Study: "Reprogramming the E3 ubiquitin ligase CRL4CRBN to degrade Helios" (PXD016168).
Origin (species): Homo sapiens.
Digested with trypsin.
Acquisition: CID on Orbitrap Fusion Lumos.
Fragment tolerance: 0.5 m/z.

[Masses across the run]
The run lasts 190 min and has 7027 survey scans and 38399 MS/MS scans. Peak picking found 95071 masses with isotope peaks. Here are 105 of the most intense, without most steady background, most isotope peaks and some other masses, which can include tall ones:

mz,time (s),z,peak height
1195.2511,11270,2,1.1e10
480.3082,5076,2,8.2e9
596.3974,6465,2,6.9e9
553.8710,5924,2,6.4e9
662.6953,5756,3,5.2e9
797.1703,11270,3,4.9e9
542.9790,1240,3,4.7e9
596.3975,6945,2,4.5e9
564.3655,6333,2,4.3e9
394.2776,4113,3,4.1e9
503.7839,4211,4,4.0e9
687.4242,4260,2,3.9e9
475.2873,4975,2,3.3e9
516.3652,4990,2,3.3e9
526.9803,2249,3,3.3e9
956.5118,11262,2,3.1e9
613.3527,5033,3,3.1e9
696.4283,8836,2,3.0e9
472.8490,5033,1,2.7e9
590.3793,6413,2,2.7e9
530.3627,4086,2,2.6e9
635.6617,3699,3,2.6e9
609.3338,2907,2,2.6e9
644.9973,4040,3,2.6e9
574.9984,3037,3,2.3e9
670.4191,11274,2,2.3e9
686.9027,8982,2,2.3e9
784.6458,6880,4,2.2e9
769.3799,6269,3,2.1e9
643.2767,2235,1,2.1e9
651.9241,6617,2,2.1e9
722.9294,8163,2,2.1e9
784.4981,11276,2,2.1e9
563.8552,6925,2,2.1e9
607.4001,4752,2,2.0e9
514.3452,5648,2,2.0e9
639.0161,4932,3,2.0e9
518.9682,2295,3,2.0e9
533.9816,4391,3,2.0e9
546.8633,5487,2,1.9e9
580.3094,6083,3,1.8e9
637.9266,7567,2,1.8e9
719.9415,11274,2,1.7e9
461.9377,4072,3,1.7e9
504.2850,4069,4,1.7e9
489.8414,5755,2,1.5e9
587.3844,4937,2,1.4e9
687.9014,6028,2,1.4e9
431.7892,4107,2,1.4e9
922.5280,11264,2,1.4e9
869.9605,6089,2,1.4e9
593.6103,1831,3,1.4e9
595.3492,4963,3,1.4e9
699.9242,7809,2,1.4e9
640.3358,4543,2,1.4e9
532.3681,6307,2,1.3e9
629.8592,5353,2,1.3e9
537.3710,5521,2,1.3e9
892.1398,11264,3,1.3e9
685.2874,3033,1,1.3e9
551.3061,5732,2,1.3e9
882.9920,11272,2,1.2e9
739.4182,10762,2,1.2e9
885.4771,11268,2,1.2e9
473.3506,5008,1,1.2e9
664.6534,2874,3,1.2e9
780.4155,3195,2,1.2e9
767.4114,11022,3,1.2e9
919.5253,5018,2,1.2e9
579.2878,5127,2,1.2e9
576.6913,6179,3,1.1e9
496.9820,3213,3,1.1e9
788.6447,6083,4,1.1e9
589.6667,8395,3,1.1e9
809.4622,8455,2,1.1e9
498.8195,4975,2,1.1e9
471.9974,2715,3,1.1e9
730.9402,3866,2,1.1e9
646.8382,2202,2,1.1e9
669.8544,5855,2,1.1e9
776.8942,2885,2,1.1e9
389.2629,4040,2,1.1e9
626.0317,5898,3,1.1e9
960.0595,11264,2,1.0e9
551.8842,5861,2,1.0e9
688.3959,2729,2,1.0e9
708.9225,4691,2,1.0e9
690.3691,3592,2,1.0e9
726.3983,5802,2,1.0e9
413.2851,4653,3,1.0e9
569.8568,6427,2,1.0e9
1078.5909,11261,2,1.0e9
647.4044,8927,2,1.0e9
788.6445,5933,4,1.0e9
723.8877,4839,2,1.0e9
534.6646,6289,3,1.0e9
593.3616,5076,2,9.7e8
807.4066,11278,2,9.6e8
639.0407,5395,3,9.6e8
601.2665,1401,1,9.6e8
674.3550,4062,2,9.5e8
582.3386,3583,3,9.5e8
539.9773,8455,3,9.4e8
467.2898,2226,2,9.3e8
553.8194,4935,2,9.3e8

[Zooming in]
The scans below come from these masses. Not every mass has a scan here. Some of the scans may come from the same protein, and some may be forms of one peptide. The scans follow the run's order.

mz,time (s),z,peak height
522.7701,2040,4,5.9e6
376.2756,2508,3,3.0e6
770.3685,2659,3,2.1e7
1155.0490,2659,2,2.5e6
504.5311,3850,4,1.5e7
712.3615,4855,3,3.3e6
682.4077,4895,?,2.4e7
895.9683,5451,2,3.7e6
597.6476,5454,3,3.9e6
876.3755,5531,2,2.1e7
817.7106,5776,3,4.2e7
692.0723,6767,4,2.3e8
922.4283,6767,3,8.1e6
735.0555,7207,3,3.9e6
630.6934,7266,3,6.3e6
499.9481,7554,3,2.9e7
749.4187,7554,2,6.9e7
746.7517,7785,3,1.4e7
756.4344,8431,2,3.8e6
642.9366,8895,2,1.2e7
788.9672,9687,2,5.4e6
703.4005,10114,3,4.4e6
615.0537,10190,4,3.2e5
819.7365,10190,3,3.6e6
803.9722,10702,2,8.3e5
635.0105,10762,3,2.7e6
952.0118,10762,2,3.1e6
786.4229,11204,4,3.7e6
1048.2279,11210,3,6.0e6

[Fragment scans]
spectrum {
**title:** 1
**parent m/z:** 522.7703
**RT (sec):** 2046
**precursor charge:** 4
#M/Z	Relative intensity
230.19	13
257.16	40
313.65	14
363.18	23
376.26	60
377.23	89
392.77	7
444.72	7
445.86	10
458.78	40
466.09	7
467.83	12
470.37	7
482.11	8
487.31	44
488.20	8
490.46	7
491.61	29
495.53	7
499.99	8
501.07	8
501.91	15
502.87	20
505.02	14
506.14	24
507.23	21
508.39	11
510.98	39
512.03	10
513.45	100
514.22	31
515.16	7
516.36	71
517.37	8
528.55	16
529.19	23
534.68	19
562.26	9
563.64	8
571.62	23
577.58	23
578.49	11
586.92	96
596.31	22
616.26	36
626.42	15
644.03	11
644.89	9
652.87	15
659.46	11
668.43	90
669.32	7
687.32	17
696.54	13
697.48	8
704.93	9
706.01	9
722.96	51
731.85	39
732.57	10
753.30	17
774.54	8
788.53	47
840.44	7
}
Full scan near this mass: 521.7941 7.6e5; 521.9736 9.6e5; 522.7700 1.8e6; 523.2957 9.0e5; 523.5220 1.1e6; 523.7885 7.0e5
Fragment matches:
ion	m/z
y_2 2+	257.16
y_1	376.26
b_5 2+	377.23
y_5 2+	392.77
b_6 2+	458.78
b_3	487.31
b_3 13C	488.20
y_2	513.45
b_7 2+	516.36
y_8 2+	586.92
b_8 2+	596.31
b_4	616.26
y_3	626.42
b_9-H2O 2+	644.03
b_9 2+	652.87
y_9 2+	668.43
b_10 2+	696.54
b_11-H2O 2+	722.96
b_11 2+	731.85
b_5	753.30
b_12 2+	788.53
Proposed peptide: [TMT6plex]-AGEEHYN[Deamidated]C[Carbamidomethyl]ISALHK[TMT6plex], near certain, 99%

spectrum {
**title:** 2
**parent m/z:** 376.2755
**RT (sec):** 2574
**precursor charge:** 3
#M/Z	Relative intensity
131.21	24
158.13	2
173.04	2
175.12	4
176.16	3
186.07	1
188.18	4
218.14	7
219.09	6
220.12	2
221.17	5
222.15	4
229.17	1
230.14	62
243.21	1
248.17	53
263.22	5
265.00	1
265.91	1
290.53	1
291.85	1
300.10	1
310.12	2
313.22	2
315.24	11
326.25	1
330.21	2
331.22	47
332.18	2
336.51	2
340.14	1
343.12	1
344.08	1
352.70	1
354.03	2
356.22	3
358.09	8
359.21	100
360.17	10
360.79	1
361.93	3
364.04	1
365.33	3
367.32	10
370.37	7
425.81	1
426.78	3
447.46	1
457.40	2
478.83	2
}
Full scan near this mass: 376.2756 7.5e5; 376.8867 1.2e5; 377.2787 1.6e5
Fragment matches: nothing assigned
Proposed peptide: no confident match

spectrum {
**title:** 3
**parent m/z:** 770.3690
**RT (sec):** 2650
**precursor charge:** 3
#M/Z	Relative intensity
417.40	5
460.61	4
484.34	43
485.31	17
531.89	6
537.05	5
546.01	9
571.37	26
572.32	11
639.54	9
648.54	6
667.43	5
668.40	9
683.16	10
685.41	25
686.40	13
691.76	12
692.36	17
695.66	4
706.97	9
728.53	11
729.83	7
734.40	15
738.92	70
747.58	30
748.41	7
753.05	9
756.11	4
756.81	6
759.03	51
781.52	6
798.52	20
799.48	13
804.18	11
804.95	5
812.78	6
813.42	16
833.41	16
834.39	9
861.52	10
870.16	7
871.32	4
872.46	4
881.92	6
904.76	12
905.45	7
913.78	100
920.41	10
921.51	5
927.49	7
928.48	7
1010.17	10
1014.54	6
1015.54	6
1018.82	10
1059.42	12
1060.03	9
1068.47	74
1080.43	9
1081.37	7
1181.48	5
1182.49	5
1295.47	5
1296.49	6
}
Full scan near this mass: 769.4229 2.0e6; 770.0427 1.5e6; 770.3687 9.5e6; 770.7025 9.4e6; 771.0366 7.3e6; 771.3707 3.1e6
Fragment matches:
ion	m/z
y_4	484.34
y_4 13C	485.31
y_5	571.37
y_6-H2O	667.43
y_6-NH3	668.40
y_6	685.41
y_6 13C	686.40
b_11 2+	691.76
y_13-H2O 2+	729.83
y_13 2+	738.92
b_12-H2O 2+	747.58
y_7-NH3	781.52
y_7	798.52
y_7 13C	799.48
b_13 2+	812.78
b_6	833.41
b_6 13C	834.39
b_15 2+	913.78
b_7	920.41
b_7 13C	921.51
y_8	927.49
y_9	1014.54
b_17 2+	1018.82
b_18 2+	1068.47
b_8	1080.43
b_8 13C	1081.37
b_9	1181.48
b_10	1295.47
Proposed peptide: [TMT6plex]-GSTDNESC[Carbamidomethyl]TNSELNSPLVR, near certain, 99%

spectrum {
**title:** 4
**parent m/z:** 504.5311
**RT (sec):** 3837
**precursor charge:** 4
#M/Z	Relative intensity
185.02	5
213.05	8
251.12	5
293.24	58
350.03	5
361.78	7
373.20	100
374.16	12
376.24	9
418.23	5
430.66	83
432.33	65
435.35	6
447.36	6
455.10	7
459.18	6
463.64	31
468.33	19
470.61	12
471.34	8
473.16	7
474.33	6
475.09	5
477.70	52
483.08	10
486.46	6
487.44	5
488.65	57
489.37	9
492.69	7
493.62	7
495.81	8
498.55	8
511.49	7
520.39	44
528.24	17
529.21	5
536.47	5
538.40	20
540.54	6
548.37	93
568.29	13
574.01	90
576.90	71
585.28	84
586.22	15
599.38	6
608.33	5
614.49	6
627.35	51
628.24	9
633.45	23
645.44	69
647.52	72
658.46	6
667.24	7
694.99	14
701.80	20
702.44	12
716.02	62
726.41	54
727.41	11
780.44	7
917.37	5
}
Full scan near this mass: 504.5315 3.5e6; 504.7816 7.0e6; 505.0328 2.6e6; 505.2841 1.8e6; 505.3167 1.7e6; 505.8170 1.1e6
Fragment matches:
ion	m/z
y_5 2+	293.24
y_6 2+	361.78
y_3	373.20
y_11 3+	430.66
b_7 2+	432.33
y_7 2+	435.35
y_12 3+	463.64
y_8 2+	470.61
b_3	471.34
b_12 3+	477.70
b_8 2+	488.65
y_9 2+	520.39
b_4	528.24
b_4 13C	529.21
b_9 2+	538.40
b_14 3+ or y_15 3+	548.37
b_10 2+	574.01
y_10 2+	576.90
y_5	585.28
y_5 13C	586.22
a_5	599.38
b_5	627.35
b_5 13C	628.24
y_11 2+	645.44
b_11 2+	647.52
y_12 2+	694.99
b_12 2+	716.02
b_6	726.41
b_6 13C	727.41
Proposed peptide: [TMT6plex]-GSPGVVHLVAFHPDPTR, near certain, 99%

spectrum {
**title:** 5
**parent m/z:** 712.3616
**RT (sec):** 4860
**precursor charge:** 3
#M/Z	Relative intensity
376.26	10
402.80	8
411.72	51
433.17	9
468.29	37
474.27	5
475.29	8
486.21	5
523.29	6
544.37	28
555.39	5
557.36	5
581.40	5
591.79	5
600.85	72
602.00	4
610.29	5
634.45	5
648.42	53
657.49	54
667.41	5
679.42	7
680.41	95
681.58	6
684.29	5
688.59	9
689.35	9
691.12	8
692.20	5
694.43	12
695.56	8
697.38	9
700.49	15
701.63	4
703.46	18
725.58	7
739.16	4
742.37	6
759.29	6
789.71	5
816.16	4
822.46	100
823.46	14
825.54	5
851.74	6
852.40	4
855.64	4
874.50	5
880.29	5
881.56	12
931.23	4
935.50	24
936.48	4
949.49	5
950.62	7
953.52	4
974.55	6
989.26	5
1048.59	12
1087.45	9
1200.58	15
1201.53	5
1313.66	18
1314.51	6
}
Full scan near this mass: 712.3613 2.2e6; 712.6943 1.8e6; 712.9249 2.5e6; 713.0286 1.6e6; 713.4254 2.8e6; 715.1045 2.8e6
Fragment matches:
ion	m/z
y_1	376.26
y_5 2+	411.72
b_4	433.17
y_6 2+	468.29
y_2	523.29
b_11 2+	544.37
y_8 2+	581.40
b_12-H2O 2+	591.79
b_12 2+	600.85
y_3	610.29
b_13-H2O 2+	648.42
b_13 2+	657.49
b_8-NH3	742.37
b_8	759.29
y_5	822.46
y_5 13C	823.46
y_16 2+	931.23
y_6	935.50
y_6 13C	936.48
b_10	974.55
y_7	1048.59
b_11	1087.45
b_12	1200.58
b_12 13C	1201.53
b_13	1313.66
b_13 13C	1314.51
Proposed peptide: NC[Carbamidomethyl]ASPSAASQLILPDSM[Oxidation]K[TMT6plex], near certain, 99%

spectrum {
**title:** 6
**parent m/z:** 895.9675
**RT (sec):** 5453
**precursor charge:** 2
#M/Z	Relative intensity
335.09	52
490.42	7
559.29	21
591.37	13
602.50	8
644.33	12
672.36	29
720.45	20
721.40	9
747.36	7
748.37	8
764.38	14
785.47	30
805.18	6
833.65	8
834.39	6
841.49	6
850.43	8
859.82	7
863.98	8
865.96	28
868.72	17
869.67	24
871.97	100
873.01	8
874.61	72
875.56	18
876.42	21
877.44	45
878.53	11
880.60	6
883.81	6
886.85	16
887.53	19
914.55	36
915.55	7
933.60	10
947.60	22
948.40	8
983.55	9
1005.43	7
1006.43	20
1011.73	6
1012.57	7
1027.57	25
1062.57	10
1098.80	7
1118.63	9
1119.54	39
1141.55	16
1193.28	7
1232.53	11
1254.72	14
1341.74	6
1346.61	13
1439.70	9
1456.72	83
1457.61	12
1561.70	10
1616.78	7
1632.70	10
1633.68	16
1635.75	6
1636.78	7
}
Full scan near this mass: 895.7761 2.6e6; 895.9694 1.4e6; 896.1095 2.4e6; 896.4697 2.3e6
Fragment matches:
ion	m/z
y_2	335.09
b_3	559.29
a_4	644.33
b_4	672.36
y_6-NH3	747.36
y_6	764.38
b_5	785.47
y_7	877.44
y_7 13C	878.53
parent-H2O 2+	886.85
b_6	914.55
b_6 13C	915.55
y_8	1006.43
b_7	1027.57
y_9	1119.54
b_8	1141.55
y_10	1232.53
b_9	1254.72
b_10	1341.74
y_11	1346.61
b_11-NH3	1439.70
b_11	1456.72
b_11 13C	1457.61
b_12	1616.78
Proposed peptide: [TMT6plex]-SQNIIEINISDC[Carbamidomethyl]R, near certain, 99%

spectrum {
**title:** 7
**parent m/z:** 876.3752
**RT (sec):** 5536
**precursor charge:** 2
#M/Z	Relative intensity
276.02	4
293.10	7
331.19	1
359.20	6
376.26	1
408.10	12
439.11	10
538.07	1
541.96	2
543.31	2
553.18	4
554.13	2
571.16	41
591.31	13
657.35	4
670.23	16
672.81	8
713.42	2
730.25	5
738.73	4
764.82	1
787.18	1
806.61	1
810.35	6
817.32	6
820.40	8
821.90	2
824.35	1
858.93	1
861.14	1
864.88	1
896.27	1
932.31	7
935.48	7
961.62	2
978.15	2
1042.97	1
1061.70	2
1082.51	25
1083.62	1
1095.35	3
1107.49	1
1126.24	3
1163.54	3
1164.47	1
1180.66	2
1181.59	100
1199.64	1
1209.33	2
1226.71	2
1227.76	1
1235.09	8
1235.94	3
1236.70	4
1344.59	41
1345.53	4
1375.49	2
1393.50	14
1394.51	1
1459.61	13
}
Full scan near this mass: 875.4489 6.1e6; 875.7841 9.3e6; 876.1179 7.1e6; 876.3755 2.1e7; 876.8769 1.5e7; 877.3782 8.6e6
Fragment matches:
ion	m/z
y_2-NH3	276.02
y_2	293.10
a_1	331.19
b_1	359.20
y_3	408.10
b_3	543.31
y_4-H2O	553.18
y_4	571.16
b_4	657.35
y_5	670.23
y_6	817.32
b_5	820.40
y_7	932.31
b_6	935.48
b_7	1082.51
b_7 13C	1083.62
y_8	1095.35
b_8-H2O	1163.54
b_8	1181.59
b_9	1344.59
b_9 13C	1345.53
y_11	1393.50
y_11 13C	1394.51
b_10	1459.61
Proposed peptide: [TMT6plex]-EPSNYDFVYDC[Carbamidomethyl]N, near certain, 99%

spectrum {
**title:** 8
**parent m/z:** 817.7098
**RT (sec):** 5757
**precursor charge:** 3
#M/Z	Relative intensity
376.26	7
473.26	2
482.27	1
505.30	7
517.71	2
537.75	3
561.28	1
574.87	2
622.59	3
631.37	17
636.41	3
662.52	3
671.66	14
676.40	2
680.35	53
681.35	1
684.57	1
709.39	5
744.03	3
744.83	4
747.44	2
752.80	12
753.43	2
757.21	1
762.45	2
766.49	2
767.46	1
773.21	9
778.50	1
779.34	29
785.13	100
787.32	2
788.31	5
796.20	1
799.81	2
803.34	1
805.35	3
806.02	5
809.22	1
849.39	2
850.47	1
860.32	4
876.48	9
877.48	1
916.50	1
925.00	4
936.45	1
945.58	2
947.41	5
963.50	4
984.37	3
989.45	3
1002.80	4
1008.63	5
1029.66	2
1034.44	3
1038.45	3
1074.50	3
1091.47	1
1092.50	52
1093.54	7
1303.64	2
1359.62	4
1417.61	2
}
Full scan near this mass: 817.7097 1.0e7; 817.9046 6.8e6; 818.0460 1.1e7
Fragment matches:
ion	m/z
y_1	376.26
y_2	505.30
y_10-H3PO4 2+	631.37
y_3	636.41
y_10-H2O 2+ or y_10-NH3 2+	671.66
b_4	676.40
y_10 2+	680.35
b_11 2+	709.39
b_12-H2O 2+	744.03
y_11 2+	744.83
b_5	747.44
b_12 2+	752.80
y_5-H3PO4	762.45
y_12-H2O 2+	779.34
parent-H3PO4 3+	785.13
b_13-H2O 2+	787.32
y_12 2+	788.31
y_6-H3PO4	849.39
y_5	860.32
b_6	876.48
b_6 13C	877.48
b_16-H3PO4 2+	925.00
y_7-H3PO4	936.45
y_6	947.41
b_7	963.50
b_17-H3PO4 2+	989.45
y_7	1034.44
b_17 2+	1038.45
b_8-H2O	1074.50
b_8	1092.50
b_8 13C	1093.54
b_10	1303.64
y_10	1359.62
Proposed peptide: [TMT6plex]-IAFDAESEPNNSSGS[Phospho]MEK[TMT6plex], very likely, 95%

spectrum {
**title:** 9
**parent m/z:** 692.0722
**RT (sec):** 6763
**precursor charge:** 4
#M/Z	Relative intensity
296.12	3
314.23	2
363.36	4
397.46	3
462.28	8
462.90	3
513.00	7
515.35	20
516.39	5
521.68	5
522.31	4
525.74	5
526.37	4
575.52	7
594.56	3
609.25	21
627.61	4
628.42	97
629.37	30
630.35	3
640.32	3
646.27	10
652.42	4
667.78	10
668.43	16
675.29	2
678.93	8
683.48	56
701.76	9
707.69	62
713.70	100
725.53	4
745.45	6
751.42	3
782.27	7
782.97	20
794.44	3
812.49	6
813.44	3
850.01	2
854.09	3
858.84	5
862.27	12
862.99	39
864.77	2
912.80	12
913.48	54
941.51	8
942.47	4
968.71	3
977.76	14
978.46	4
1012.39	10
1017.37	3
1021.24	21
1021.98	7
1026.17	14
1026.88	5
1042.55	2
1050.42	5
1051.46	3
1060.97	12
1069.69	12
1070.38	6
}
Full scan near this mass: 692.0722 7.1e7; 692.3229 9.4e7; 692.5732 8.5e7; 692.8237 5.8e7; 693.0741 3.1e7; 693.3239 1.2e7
Fragment matches:
ion	m/z
b_3	515.35
b_3 13C	516.39
y_14 3+	609.25
b_4	628.42
b_4 13C	629.37
y_10 2+	667.78
y_5	675.29
y_17 3+	713.70
b_6	812.49
b_6 13C	813.44
y_13 2+	862.27
y_14 2+	912.80
b_7	941.51
b_7 13C	942.47
y_15 2+	977.76
y_16-NH3 2+ or y_16-H2O 2+	1012.39
y_16 2+	1021.24
b_8	1042.55
y_8	1050.42
y_8 13C	1051.46
y_17 2+	1069.69
Proposed peptide: [TMT6plex]-VGELPSETC[Carbamidomethyl]NDFHPMFFTHDR, near certain, 99%

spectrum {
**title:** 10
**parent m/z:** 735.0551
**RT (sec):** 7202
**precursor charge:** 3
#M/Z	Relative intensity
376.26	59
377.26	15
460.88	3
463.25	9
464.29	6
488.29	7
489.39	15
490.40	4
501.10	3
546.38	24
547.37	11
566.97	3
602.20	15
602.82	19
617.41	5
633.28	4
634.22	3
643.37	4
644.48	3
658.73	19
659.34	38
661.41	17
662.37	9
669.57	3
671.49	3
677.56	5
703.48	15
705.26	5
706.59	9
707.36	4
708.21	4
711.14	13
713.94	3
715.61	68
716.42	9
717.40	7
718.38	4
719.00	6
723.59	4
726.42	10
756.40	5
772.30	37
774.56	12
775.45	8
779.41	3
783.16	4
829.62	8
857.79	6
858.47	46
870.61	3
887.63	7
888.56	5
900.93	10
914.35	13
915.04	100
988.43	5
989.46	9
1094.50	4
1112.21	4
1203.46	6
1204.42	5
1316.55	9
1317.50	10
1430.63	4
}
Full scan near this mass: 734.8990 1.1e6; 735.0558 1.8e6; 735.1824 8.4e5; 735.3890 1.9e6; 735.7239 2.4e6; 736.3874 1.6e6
Fragment matches:
ion	m/z
y_1	376.26
y_1 13C	377.26
y_2	489.39
y_2 13C	490.40
y_3	546.38
y_3 13C	547.37
b_9 2+	566.97
b_10 2+	602.20
y_4-H2O	643.37
b_11 2+	658.73
y_4	661.41
y_4 13C	662.37
b_12-H2O 2+ or y_12-NH3 2+	706.59
b_12 2+	715.61
y_5-H2O	756.40
b_13 2+	772.30
y_5	774.56
b_14 2+	829.62
y_6-NH3	870.61
y_6	887.63
b_10	1203.46
b_10 13C	1204.42
b_11	1316.55
Proposed peptide: [TMT6plex]-EDDEGGGDQAIILDGIK[TMT6plex], near certain, 99%

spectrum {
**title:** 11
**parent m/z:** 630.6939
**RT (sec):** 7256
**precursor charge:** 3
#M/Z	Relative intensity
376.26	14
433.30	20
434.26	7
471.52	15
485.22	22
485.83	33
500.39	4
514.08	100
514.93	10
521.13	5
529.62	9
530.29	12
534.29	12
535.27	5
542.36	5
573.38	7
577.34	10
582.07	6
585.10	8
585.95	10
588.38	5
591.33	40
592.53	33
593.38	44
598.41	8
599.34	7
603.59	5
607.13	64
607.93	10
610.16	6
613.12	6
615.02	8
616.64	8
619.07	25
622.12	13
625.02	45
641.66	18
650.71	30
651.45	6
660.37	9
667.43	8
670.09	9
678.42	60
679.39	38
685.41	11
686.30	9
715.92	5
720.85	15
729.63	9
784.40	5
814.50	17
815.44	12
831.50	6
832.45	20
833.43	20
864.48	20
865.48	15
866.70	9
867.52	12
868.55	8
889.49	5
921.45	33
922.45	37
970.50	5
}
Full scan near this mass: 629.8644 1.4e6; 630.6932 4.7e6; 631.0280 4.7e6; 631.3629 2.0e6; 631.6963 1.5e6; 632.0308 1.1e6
Fragment matches:
ion	m/z
y_1	376.26
y_2	433.30
y_2 13C	434.26
b_3 or b_7 2+	485.22
b_8 2+	514.08
y_8 2+	529.62
y_3	534.29
y_3 13C	535.27
y_4-H2O	573.38
y_4	591.33
b_4	598.41
b_9 2+	607.13
parent-H2O 3+	625.02
y_5-H2O	660.37
b_5-H2O	667.43
y_5	678.42
b_5	685.41
b_12 2+	729.63
b_6-H2O	814.50
b_6	832.45
y_6	864.48
y_7	921.45
Proposed peptide: [TMT6plex]-ALALSFHGWSGTGK[TMT6plex], near certain, 99%

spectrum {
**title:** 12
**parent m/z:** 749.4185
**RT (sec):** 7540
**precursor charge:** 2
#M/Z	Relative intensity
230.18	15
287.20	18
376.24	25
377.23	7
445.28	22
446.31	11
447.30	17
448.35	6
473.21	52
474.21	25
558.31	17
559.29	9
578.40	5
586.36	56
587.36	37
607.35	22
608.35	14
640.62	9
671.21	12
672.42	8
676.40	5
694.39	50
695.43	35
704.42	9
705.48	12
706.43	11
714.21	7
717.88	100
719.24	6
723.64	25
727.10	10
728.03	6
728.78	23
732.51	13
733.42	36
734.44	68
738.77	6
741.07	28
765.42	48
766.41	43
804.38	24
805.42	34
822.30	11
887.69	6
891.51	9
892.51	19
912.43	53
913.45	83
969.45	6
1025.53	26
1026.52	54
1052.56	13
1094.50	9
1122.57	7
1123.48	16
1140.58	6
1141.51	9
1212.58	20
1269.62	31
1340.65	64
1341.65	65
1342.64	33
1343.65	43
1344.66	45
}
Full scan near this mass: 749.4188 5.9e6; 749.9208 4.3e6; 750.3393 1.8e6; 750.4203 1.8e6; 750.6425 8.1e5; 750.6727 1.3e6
Fragment matches:
ion	m/z
b_1	287.20
y_1	376.24
y_1 13C	377.23
a_2	445.28
y_2	447.30
y_2 13C	448.35
b_2	473.21
a_3	558.31
b_3	586.36
y_3	607.35
y_4-H2O	676.40
y_4	694.39
b_4	733.42
y_5	765.42
b_5	804.38
b_6	891.51
y_6	912.43
y_7	1025.53
b_8	1122.57
Proposed peptide: [TMT6plex]-GWLFASC[Carbamidomethyl]AK[TMT6plex], near certain, 99%

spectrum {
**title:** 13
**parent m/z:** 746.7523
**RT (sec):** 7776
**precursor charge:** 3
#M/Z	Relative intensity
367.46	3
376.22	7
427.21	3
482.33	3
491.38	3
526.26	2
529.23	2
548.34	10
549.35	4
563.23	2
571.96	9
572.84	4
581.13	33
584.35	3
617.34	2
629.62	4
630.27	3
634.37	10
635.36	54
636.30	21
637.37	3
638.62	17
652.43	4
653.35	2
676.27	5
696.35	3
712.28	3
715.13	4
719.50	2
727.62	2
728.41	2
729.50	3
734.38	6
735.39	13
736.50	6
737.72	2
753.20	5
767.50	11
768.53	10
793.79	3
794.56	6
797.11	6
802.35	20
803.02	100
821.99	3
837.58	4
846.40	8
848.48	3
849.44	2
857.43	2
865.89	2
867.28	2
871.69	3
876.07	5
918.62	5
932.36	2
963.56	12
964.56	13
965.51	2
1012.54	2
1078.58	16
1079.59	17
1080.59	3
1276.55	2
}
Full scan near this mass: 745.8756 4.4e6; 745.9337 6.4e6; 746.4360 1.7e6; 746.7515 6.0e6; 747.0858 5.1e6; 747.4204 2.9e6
Fragment matches:
ion	m/z
y_1	376.22
y_2	491.38
y_3	548.34
y_3 13C	549.35
y_9-H2O 2+	571.96
y_9 2+	581.13
y_4-H2O	617.34
b_4-H2O	634.37
y_4	635.36
y_4 13C	636.30
y_10 2+ or b_10 2+	638.62
b_4	652.43
b_4 13C	653.35
y_5	734.38
b_5	767.50
b_13 2+	802.35
y_6	848.48
b_7	963.56
b_8	1078.58
Proposed peptide: [TMT6plex]-PVILDPVDPTNNVSGDK[TMT6plex], near certain, 99%

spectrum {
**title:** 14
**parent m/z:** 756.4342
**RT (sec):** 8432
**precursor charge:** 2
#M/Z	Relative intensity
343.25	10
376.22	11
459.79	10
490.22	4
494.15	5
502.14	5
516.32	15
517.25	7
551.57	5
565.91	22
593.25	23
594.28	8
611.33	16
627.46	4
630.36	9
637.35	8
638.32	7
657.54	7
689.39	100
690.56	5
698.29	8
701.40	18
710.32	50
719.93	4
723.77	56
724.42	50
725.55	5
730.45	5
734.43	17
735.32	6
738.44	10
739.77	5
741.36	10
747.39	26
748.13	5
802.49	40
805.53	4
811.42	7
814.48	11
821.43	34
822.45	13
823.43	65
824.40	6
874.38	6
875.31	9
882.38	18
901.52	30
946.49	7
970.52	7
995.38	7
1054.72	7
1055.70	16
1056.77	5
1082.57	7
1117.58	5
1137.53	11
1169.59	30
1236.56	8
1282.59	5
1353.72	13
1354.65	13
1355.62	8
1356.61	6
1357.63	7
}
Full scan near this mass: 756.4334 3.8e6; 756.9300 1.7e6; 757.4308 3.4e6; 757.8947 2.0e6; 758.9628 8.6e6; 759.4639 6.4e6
Fragment matches:
ion	m/z
b_1	343.25
b_3	517.25
y_5-H2O	593.25
y_5	611.33
b_4	630.36
y_6	698.29
b_5	701.40
parent-H2O 2+	747.39
y_7	811.42
b_6	814.48
y_8	882.38
b_7	901.52
b_8-H2O	970.52
y_9	995.38
y_10	1082.57
b_9-H2O	1117.58
y_11	1169.59
b_10	1236.56
Proposed peptide: [TMT6plex]-LSSLALSSFTTR, near certain, 99%

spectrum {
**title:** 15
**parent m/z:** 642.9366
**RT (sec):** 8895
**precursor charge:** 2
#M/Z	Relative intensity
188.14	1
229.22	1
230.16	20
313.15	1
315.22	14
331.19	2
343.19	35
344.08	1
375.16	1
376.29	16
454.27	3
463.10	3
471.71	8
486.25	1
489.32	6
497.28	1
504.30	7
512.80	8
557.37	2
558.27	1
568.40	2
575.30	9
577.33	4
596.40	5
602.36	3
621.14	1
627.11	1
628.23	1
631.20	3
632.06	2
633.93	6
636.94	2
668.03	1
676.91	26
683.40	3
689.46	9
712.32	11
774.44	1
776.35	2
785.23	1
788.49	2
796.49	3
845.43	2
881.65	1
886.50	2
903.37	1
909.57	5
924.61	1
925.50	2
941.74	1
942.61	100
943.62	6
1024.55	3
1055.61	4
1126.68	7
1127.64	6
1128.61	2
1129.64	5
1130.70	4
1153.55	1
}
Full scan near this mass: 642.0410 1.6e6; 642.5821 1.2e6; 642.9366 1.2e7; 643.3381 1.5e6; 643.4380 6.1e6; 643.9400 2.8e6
Fragment matches:
ion	m/z
a_1	315.22
b_1	343.19
y_1	376.29
y_7 2+	471.71
y_2	489.32
b_4	596.40
y_3	602.36
parent-H2O 2+	633.93
b_5	683.40
y_4	689.46
b_6	796.49
b_7	909.57
y_7	942.61
y_7 13C	943.62
Proposed peptide: [TMT6plex]-LPGVSLLK[TMT6plex], very likely, 90%

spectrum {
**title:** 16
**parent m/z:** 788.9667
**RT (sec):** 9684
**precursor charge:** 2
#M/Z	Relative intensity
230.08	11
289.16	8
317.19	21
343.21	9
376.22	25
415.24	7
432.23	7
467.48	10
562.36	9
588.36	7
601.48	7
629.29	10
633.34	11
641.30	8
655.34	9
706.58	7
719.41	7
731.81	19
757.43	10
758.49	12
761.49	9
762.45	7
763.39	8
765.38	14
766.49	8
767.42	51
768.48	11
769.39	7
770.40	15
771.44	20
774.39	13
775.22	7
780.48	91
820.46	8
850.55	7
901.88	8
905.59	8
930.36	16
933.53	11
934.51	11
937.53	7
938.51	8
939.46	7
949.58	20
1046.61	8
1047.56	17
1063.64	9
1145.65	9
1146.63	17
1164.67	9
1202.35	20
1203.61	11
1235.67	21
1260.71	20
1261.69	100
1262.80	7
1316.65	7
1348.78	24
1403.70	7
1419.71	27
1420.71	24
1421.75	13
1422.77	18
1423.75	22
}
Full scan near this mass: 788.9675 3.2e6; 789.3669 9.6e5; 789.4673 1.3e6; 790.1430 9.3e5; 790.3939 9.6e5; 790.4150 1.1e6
Fragment matches:
ion	m/z
a_1	289.16
b_1	317.19
y_4-NH3	415.24
y_4	432.23
b_5-H2O	655.34
y_7	757.43
b_6	820.46
a_7	905.59
b_7	933.53
b_8	1046.61
b_9	1145.65
y_11-NH3	1146.63
y_12	1260.71
Proposed peptide: [TMT6plex]-SPTGTFLLVGLSR, near certain, 99%

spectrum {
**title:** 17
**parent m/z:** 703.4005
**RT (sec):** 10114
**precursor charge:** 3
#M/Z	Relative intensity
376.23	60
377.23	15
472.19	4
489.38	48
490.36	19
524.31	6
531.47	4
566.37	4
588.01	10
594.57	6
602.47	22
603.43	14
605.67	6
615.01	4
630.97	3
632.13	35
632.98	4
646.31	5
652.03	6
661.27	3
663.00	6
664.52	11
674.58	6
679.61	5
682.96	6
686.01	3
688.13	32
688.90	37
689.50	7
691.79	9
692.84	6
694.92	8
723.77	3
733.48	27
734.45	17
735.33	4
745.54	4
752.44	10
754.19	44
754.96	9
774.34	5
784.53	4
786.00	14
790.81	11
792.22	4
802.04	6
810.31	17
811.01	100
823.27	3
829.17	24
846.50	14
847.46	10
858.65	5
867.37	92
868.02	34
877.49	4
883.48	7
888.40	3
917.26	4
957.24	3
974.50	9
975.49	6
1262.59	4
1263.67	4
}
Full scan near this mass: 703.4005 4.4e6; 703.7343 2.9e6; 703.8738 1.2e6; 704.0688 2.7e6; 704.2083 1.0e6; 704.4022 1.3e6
Fragment matches:
ion	m/z
y_1	376.23
y_1 13C	377.23
y_2	489.38
y_2 13C	490.36
y_8 2+	524.31
b_7 2+	531.47
y_3	602.47
y_10 2+ or b_10 2+	632.13
b_11 2+ or y_11 2+	688.13
y_4	733.48
b_12 2+	754.19
b_5 or y_5	846.50
b_14 2+	867.37
b_6	974.50
b_6 13C	975.49
b_10	1262.59
Proposed peptide: [TMT6plex]-EIC[Carbamidomethyl]TIQSSGGIMLLK[TMT6plex], near certain, 99%

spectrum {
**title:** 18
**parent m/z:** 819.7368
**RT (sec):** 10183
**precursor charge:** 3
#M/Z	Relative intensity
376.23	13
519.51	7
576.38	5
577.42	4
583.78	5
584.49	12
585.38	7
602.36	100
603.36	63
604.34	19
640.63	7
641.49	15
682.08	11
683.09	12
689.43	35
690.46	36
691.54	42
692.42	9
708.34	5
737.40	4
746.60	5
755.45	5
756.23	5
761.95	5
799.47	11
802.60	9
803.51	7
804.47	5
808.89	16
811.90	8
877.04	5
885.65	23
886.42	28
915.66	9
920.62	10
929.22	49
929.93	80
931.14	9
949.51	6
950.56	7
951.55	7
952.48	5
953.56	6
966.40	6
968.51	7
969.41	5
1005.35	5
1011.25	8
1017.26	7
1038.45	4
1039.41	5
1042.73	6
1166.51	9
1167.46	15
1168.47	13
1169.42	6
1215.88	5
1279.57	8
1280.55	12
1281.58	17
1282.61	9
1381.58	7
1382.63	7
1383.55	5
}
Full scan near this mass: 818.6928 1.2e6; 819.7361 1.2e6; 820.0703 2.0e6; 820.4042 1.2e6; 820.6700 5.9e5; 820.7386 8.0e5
Fragment matches:
ion	m/z
y_1	376.23
b_8 2+	583.78
y_3	602.36
b_10-H2O 2+	682.08
y_4	689.43
b_4-H2O or b_10 2+	690.46
b_4	708.34
y_6	949.51
b_6	966.40
b_8	1166.51
b_9	1279.57
Proposed peptide: [TMT6plex]-MFAEEEAELTQEMSPEK[TMT6plex], near certain, 99%

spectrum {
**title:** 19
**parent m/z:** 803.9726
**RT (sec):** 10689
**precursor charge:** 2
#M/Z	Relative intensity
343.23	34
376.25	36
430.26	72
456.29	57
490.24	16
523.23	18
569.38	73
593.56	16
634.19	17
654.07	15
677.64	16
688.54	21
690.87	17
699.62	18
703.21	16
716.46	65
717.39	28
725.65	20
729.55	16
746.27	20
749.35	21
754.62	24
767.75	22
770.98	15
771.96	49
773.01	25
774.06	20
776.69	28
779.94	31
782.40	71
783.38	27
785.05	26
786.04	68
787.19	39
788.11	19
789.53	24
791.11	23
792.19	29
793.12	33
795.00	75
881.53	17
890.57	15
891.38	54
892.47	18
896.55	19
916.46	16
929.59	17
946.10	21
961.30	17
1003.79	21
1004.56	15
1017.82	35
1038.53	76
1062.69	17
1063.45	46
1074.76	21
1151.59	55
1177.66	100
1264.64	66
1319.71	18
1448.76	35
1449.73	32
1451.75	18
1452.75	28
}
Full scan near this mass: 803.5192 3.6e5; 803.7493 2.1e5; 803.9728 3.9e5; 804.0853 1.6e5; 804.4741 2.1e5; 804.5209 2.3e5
Fragment matches:
ion	m/z
b_1	343.23
y_4	430.26
b_2	456.29
b_3	569.38
a_4	688.54
b_4	716.46
y_7	717.39
parent-H2O 2+	795.00
b_6	890.57
y_9	891.38
y_9 13C	892.47
y_10	1038.53
b_8	1062.69
y_11	1151.59
b_9	1177.66
y_12	1264.64
b_11	1319.71
Proposed peptide: [TMT6plex]-LLLFSSATDAAIR, near certain, 99%

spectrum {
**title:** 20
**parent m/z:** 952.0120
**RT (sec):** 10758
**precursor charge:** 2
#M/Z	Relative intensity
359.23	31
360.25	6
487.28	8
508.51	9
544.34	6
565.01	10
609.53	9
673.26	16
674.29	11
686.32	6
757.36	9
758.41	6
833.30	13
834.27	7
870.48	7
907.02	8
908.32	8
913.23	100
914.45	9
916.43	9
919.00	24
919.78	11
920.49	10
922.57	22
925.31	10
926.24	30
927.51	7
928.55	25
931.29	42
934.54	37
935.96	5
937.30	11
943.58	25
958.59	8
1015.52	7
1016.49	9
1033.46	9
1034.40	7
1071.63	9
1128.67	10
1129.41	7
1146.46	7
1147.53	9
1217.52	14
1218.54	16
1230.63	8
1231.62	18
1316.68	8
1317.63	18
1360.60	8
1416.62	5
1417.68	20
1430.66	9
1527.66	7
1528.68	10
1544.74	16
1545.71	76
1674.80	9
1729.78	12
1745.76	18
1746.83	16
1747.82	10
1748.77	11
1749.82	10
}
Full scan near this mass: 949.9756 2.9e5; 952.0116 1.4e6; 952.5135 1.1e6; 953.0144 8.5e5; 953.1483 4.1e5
Fragment matches:
ion	m/z
y_3	359.23
y_3 13C	360.25
b_2	487.28
b_3	544.34
b_4	673.26
y_6	686.32
y_7	757.36
b_5	833.30
b_5 13C	834.27
y_8	870.48
b_7-H2O	1015.52
b_7-NH3	1016.49
b_7	1033.46
b_7 13C	1034.40
b_8-NH3	1129.41
b_8	1146.46
b_9	1217.52
y_11	1230.63
b_10	1316.68
y_13	1416.62
y_14 or b_12	1544.74
Proposed peptide: [TMT6plex]-EQGEC[Carbamidomethyl]LSLAVLDLAR, near certain, 99%

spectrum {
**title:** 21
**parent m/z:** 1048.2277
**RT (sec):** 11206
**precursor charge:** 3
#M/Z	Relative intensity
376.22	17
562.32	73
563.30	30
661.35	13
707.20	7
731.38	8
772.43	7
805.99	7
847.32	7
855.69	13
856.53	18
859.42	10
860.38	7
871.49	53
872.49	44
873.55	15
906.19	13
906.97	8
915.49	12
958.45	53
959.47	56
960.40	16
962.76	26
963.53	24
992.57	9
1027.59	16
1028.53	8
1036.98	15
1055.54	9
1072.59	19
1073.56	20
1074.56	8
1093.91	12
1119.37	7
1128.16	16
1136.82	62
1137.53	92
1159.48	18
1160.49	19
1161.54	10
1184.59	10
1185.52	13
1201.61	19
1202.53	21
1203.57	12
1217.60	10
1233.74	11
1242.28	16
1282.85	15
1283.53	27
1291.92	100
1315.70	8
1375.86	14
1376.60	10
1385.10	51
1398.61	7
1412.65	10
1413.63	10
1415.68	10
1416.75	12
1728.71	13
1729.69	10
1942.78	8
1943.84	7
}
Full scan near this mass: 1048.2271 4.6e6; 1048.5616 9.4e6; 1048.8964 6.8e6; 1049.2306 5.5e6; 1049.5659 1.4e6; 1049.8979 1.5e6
Fragment matches:
ion	m/z
y_1	376.22
y_2	562.32
y_2 13C	563.30
y_3	661.35
b_12 2+	707.20
b_5	731.38
b_14-H2O 2+	805.99
b_6	859.42
b_6 13C	860.38
y_5	871.49
y_14 2+	915.49
b_7 or y_6	958.45
y_16 2+	992.57
y_7-NH3	1055.54
y_7	1072.59
b_20 2+	1136.82
b_9	1159.48
y_8-NH3	1184.59
b_21 2+	1185.52
y_8	1201.61
y_10-NH3	1398.61
b_12	1412.65
y_10	1415.68
Proposed peptide: [TMT6plex]-ADVSEQVSNGPVESVTLENSPLVWK[TMT6plex], near certain, 99%

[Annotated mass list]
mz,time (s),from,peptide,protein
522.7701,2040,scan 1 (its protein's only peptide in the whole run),[TMT6plex]-AGEEHYN[Deamidated]C[Carbamidomethyl]ISALHK[TMT6plex],WRNIP1 (rests on one peptide)
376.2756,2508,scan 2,not assigned,-
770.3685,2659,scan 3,[TMT6plex]-GSTDNESC[Carbamidomethyl]TNSELNSPLVR,BIRC6
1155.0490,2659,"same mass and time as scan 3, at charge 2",[TMT6plex]-GSTDNESC[Carbamidomethyl]TNSELNSPLVR,BIRC6
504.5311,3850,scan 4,[TMT6plex]-GSPGVVHLVAFHPDPTR,TBL3
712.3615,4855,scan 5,NC[Carbamidomethyl]ASPSAASQLILPDSM[Oxidation]K[TMT6plex],SEC24D
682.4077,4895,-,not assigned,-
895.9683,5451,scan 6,[TMT6plex]-SQNIIEINISDC[Carbamidomethyl]R,FBXL17
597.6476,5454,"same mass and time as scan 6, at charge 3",[TMT6plex]-SQNIIEINISDC[Carbamidomethyl]R,FBXL17
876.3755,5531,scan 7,[TMT6plex]-EPSNYDFVYDC[Carbamidomethyl]N,ELMO1
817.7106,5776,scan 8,[TMT6plex]-IAFDAESEPNNSSGS[Phospho]MEK[TMT6plex],ELMO1
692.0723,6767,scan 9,[TMT6plex]-VGELPSETC[Carbamidomethyl]NDFHPMFFTHDR,ELMO1
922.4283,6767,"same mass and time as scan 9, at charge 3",[TMT6plex]-VGELPSETC[Carbamidomethyl]NDFHPMFFTHDR,ELMO1
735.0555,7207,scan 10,[TMT6plex]-EDDEGGGDQAIILDGIK[TMT6plex],EXOSC9
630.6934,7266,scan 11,[TMT6plex]-ALALSFHGWSGTGK[TMT6plex],TOR3A
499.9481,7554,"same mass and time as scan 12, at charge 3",[TMT6plex]-GWLFASC[Carbamidomethyl]AK[TMT6plex],TBL3
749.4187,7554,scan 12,[TMT6plex]-GWLFASC[Carbamidomethyl]AK[TMT6plex],TBL3
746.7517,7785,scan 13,[TMT6plex]-PVILDPVDPTNNVSGDK[TMT6plex],OAS2
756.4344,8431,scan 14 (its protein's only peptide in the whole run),[TMT6plex]-LSSLALSSFTTR,ATP8B2 (rests on one peptide)
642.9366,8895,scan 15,[TMT6plex]-LPGVSLLK[TMT6plex],-
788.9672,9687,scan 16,[TMT6plex]-SPTGTFLLVGLSR,JAK3
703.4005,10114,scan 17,[TMT6plex]-EIC[Carbamidomethyl]TIQSSGGIMLLK[TMT6plex],EXOSC9
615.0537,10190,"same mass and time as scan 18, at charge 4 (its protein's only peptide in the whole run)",[TMT6plex]-MFAEEEAELTQEMSPEK[TMT6plex],SIL1 (rests on one peptide)
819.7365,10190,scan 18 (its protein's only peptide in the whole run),[TMT6plex]-MFAEEEAELTQEMSPEK[TMT6plex],SIL1 (rests on one peptide)
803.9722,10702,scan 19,[TMT6plex]-LLLFSSATDAAIR,TBL3
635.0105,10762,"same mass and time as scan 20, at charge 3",[TMT6plex]-EQGEC[Carbamidomethyl]LSLAVLDLAR,JAK3
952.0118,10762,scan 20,[TMT6plex]-EQGEC[Carbamidomethyl]LSLAVLDLAR,JAK3
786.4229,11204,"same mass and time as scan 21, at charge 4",[TMT6plex]-ADVSEQVSNGPVESVTLENSPLVWK[TMT6plex],STRN4
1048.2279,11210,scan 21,[TMT6plex]-ADVSEQVSNGPVESVTLENSPLVWK[TMT6plex],STRN4

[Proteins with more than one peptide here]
- Scans 4, 12 and 19: 3 peptides of Transducin beta-like protein 3 (TBL3, Q12788). These scans cover residues 149-178 and 388-396 of its 808 residues.
- Scans 7, 8 and 9: 3 peptides of Engulfment and cell motility protein 1 (ELMO1, Q92556). These scans cover residues 330-347, 430-450 and 716-727 of its 727 residues.
- Scans 10 and 17: 2 peptides of Exosome complex component RRP45 (EXOSC9, Q06265). These scans cover residues 230-244 and 356-372 of its 439 residues.
- Scans 16 and 20: 2 peptides of Tyrosine-protein kinase JAK3 (JAK3, P52333). These scans cover residues 158-172 and 433-445 of its 1124 residues.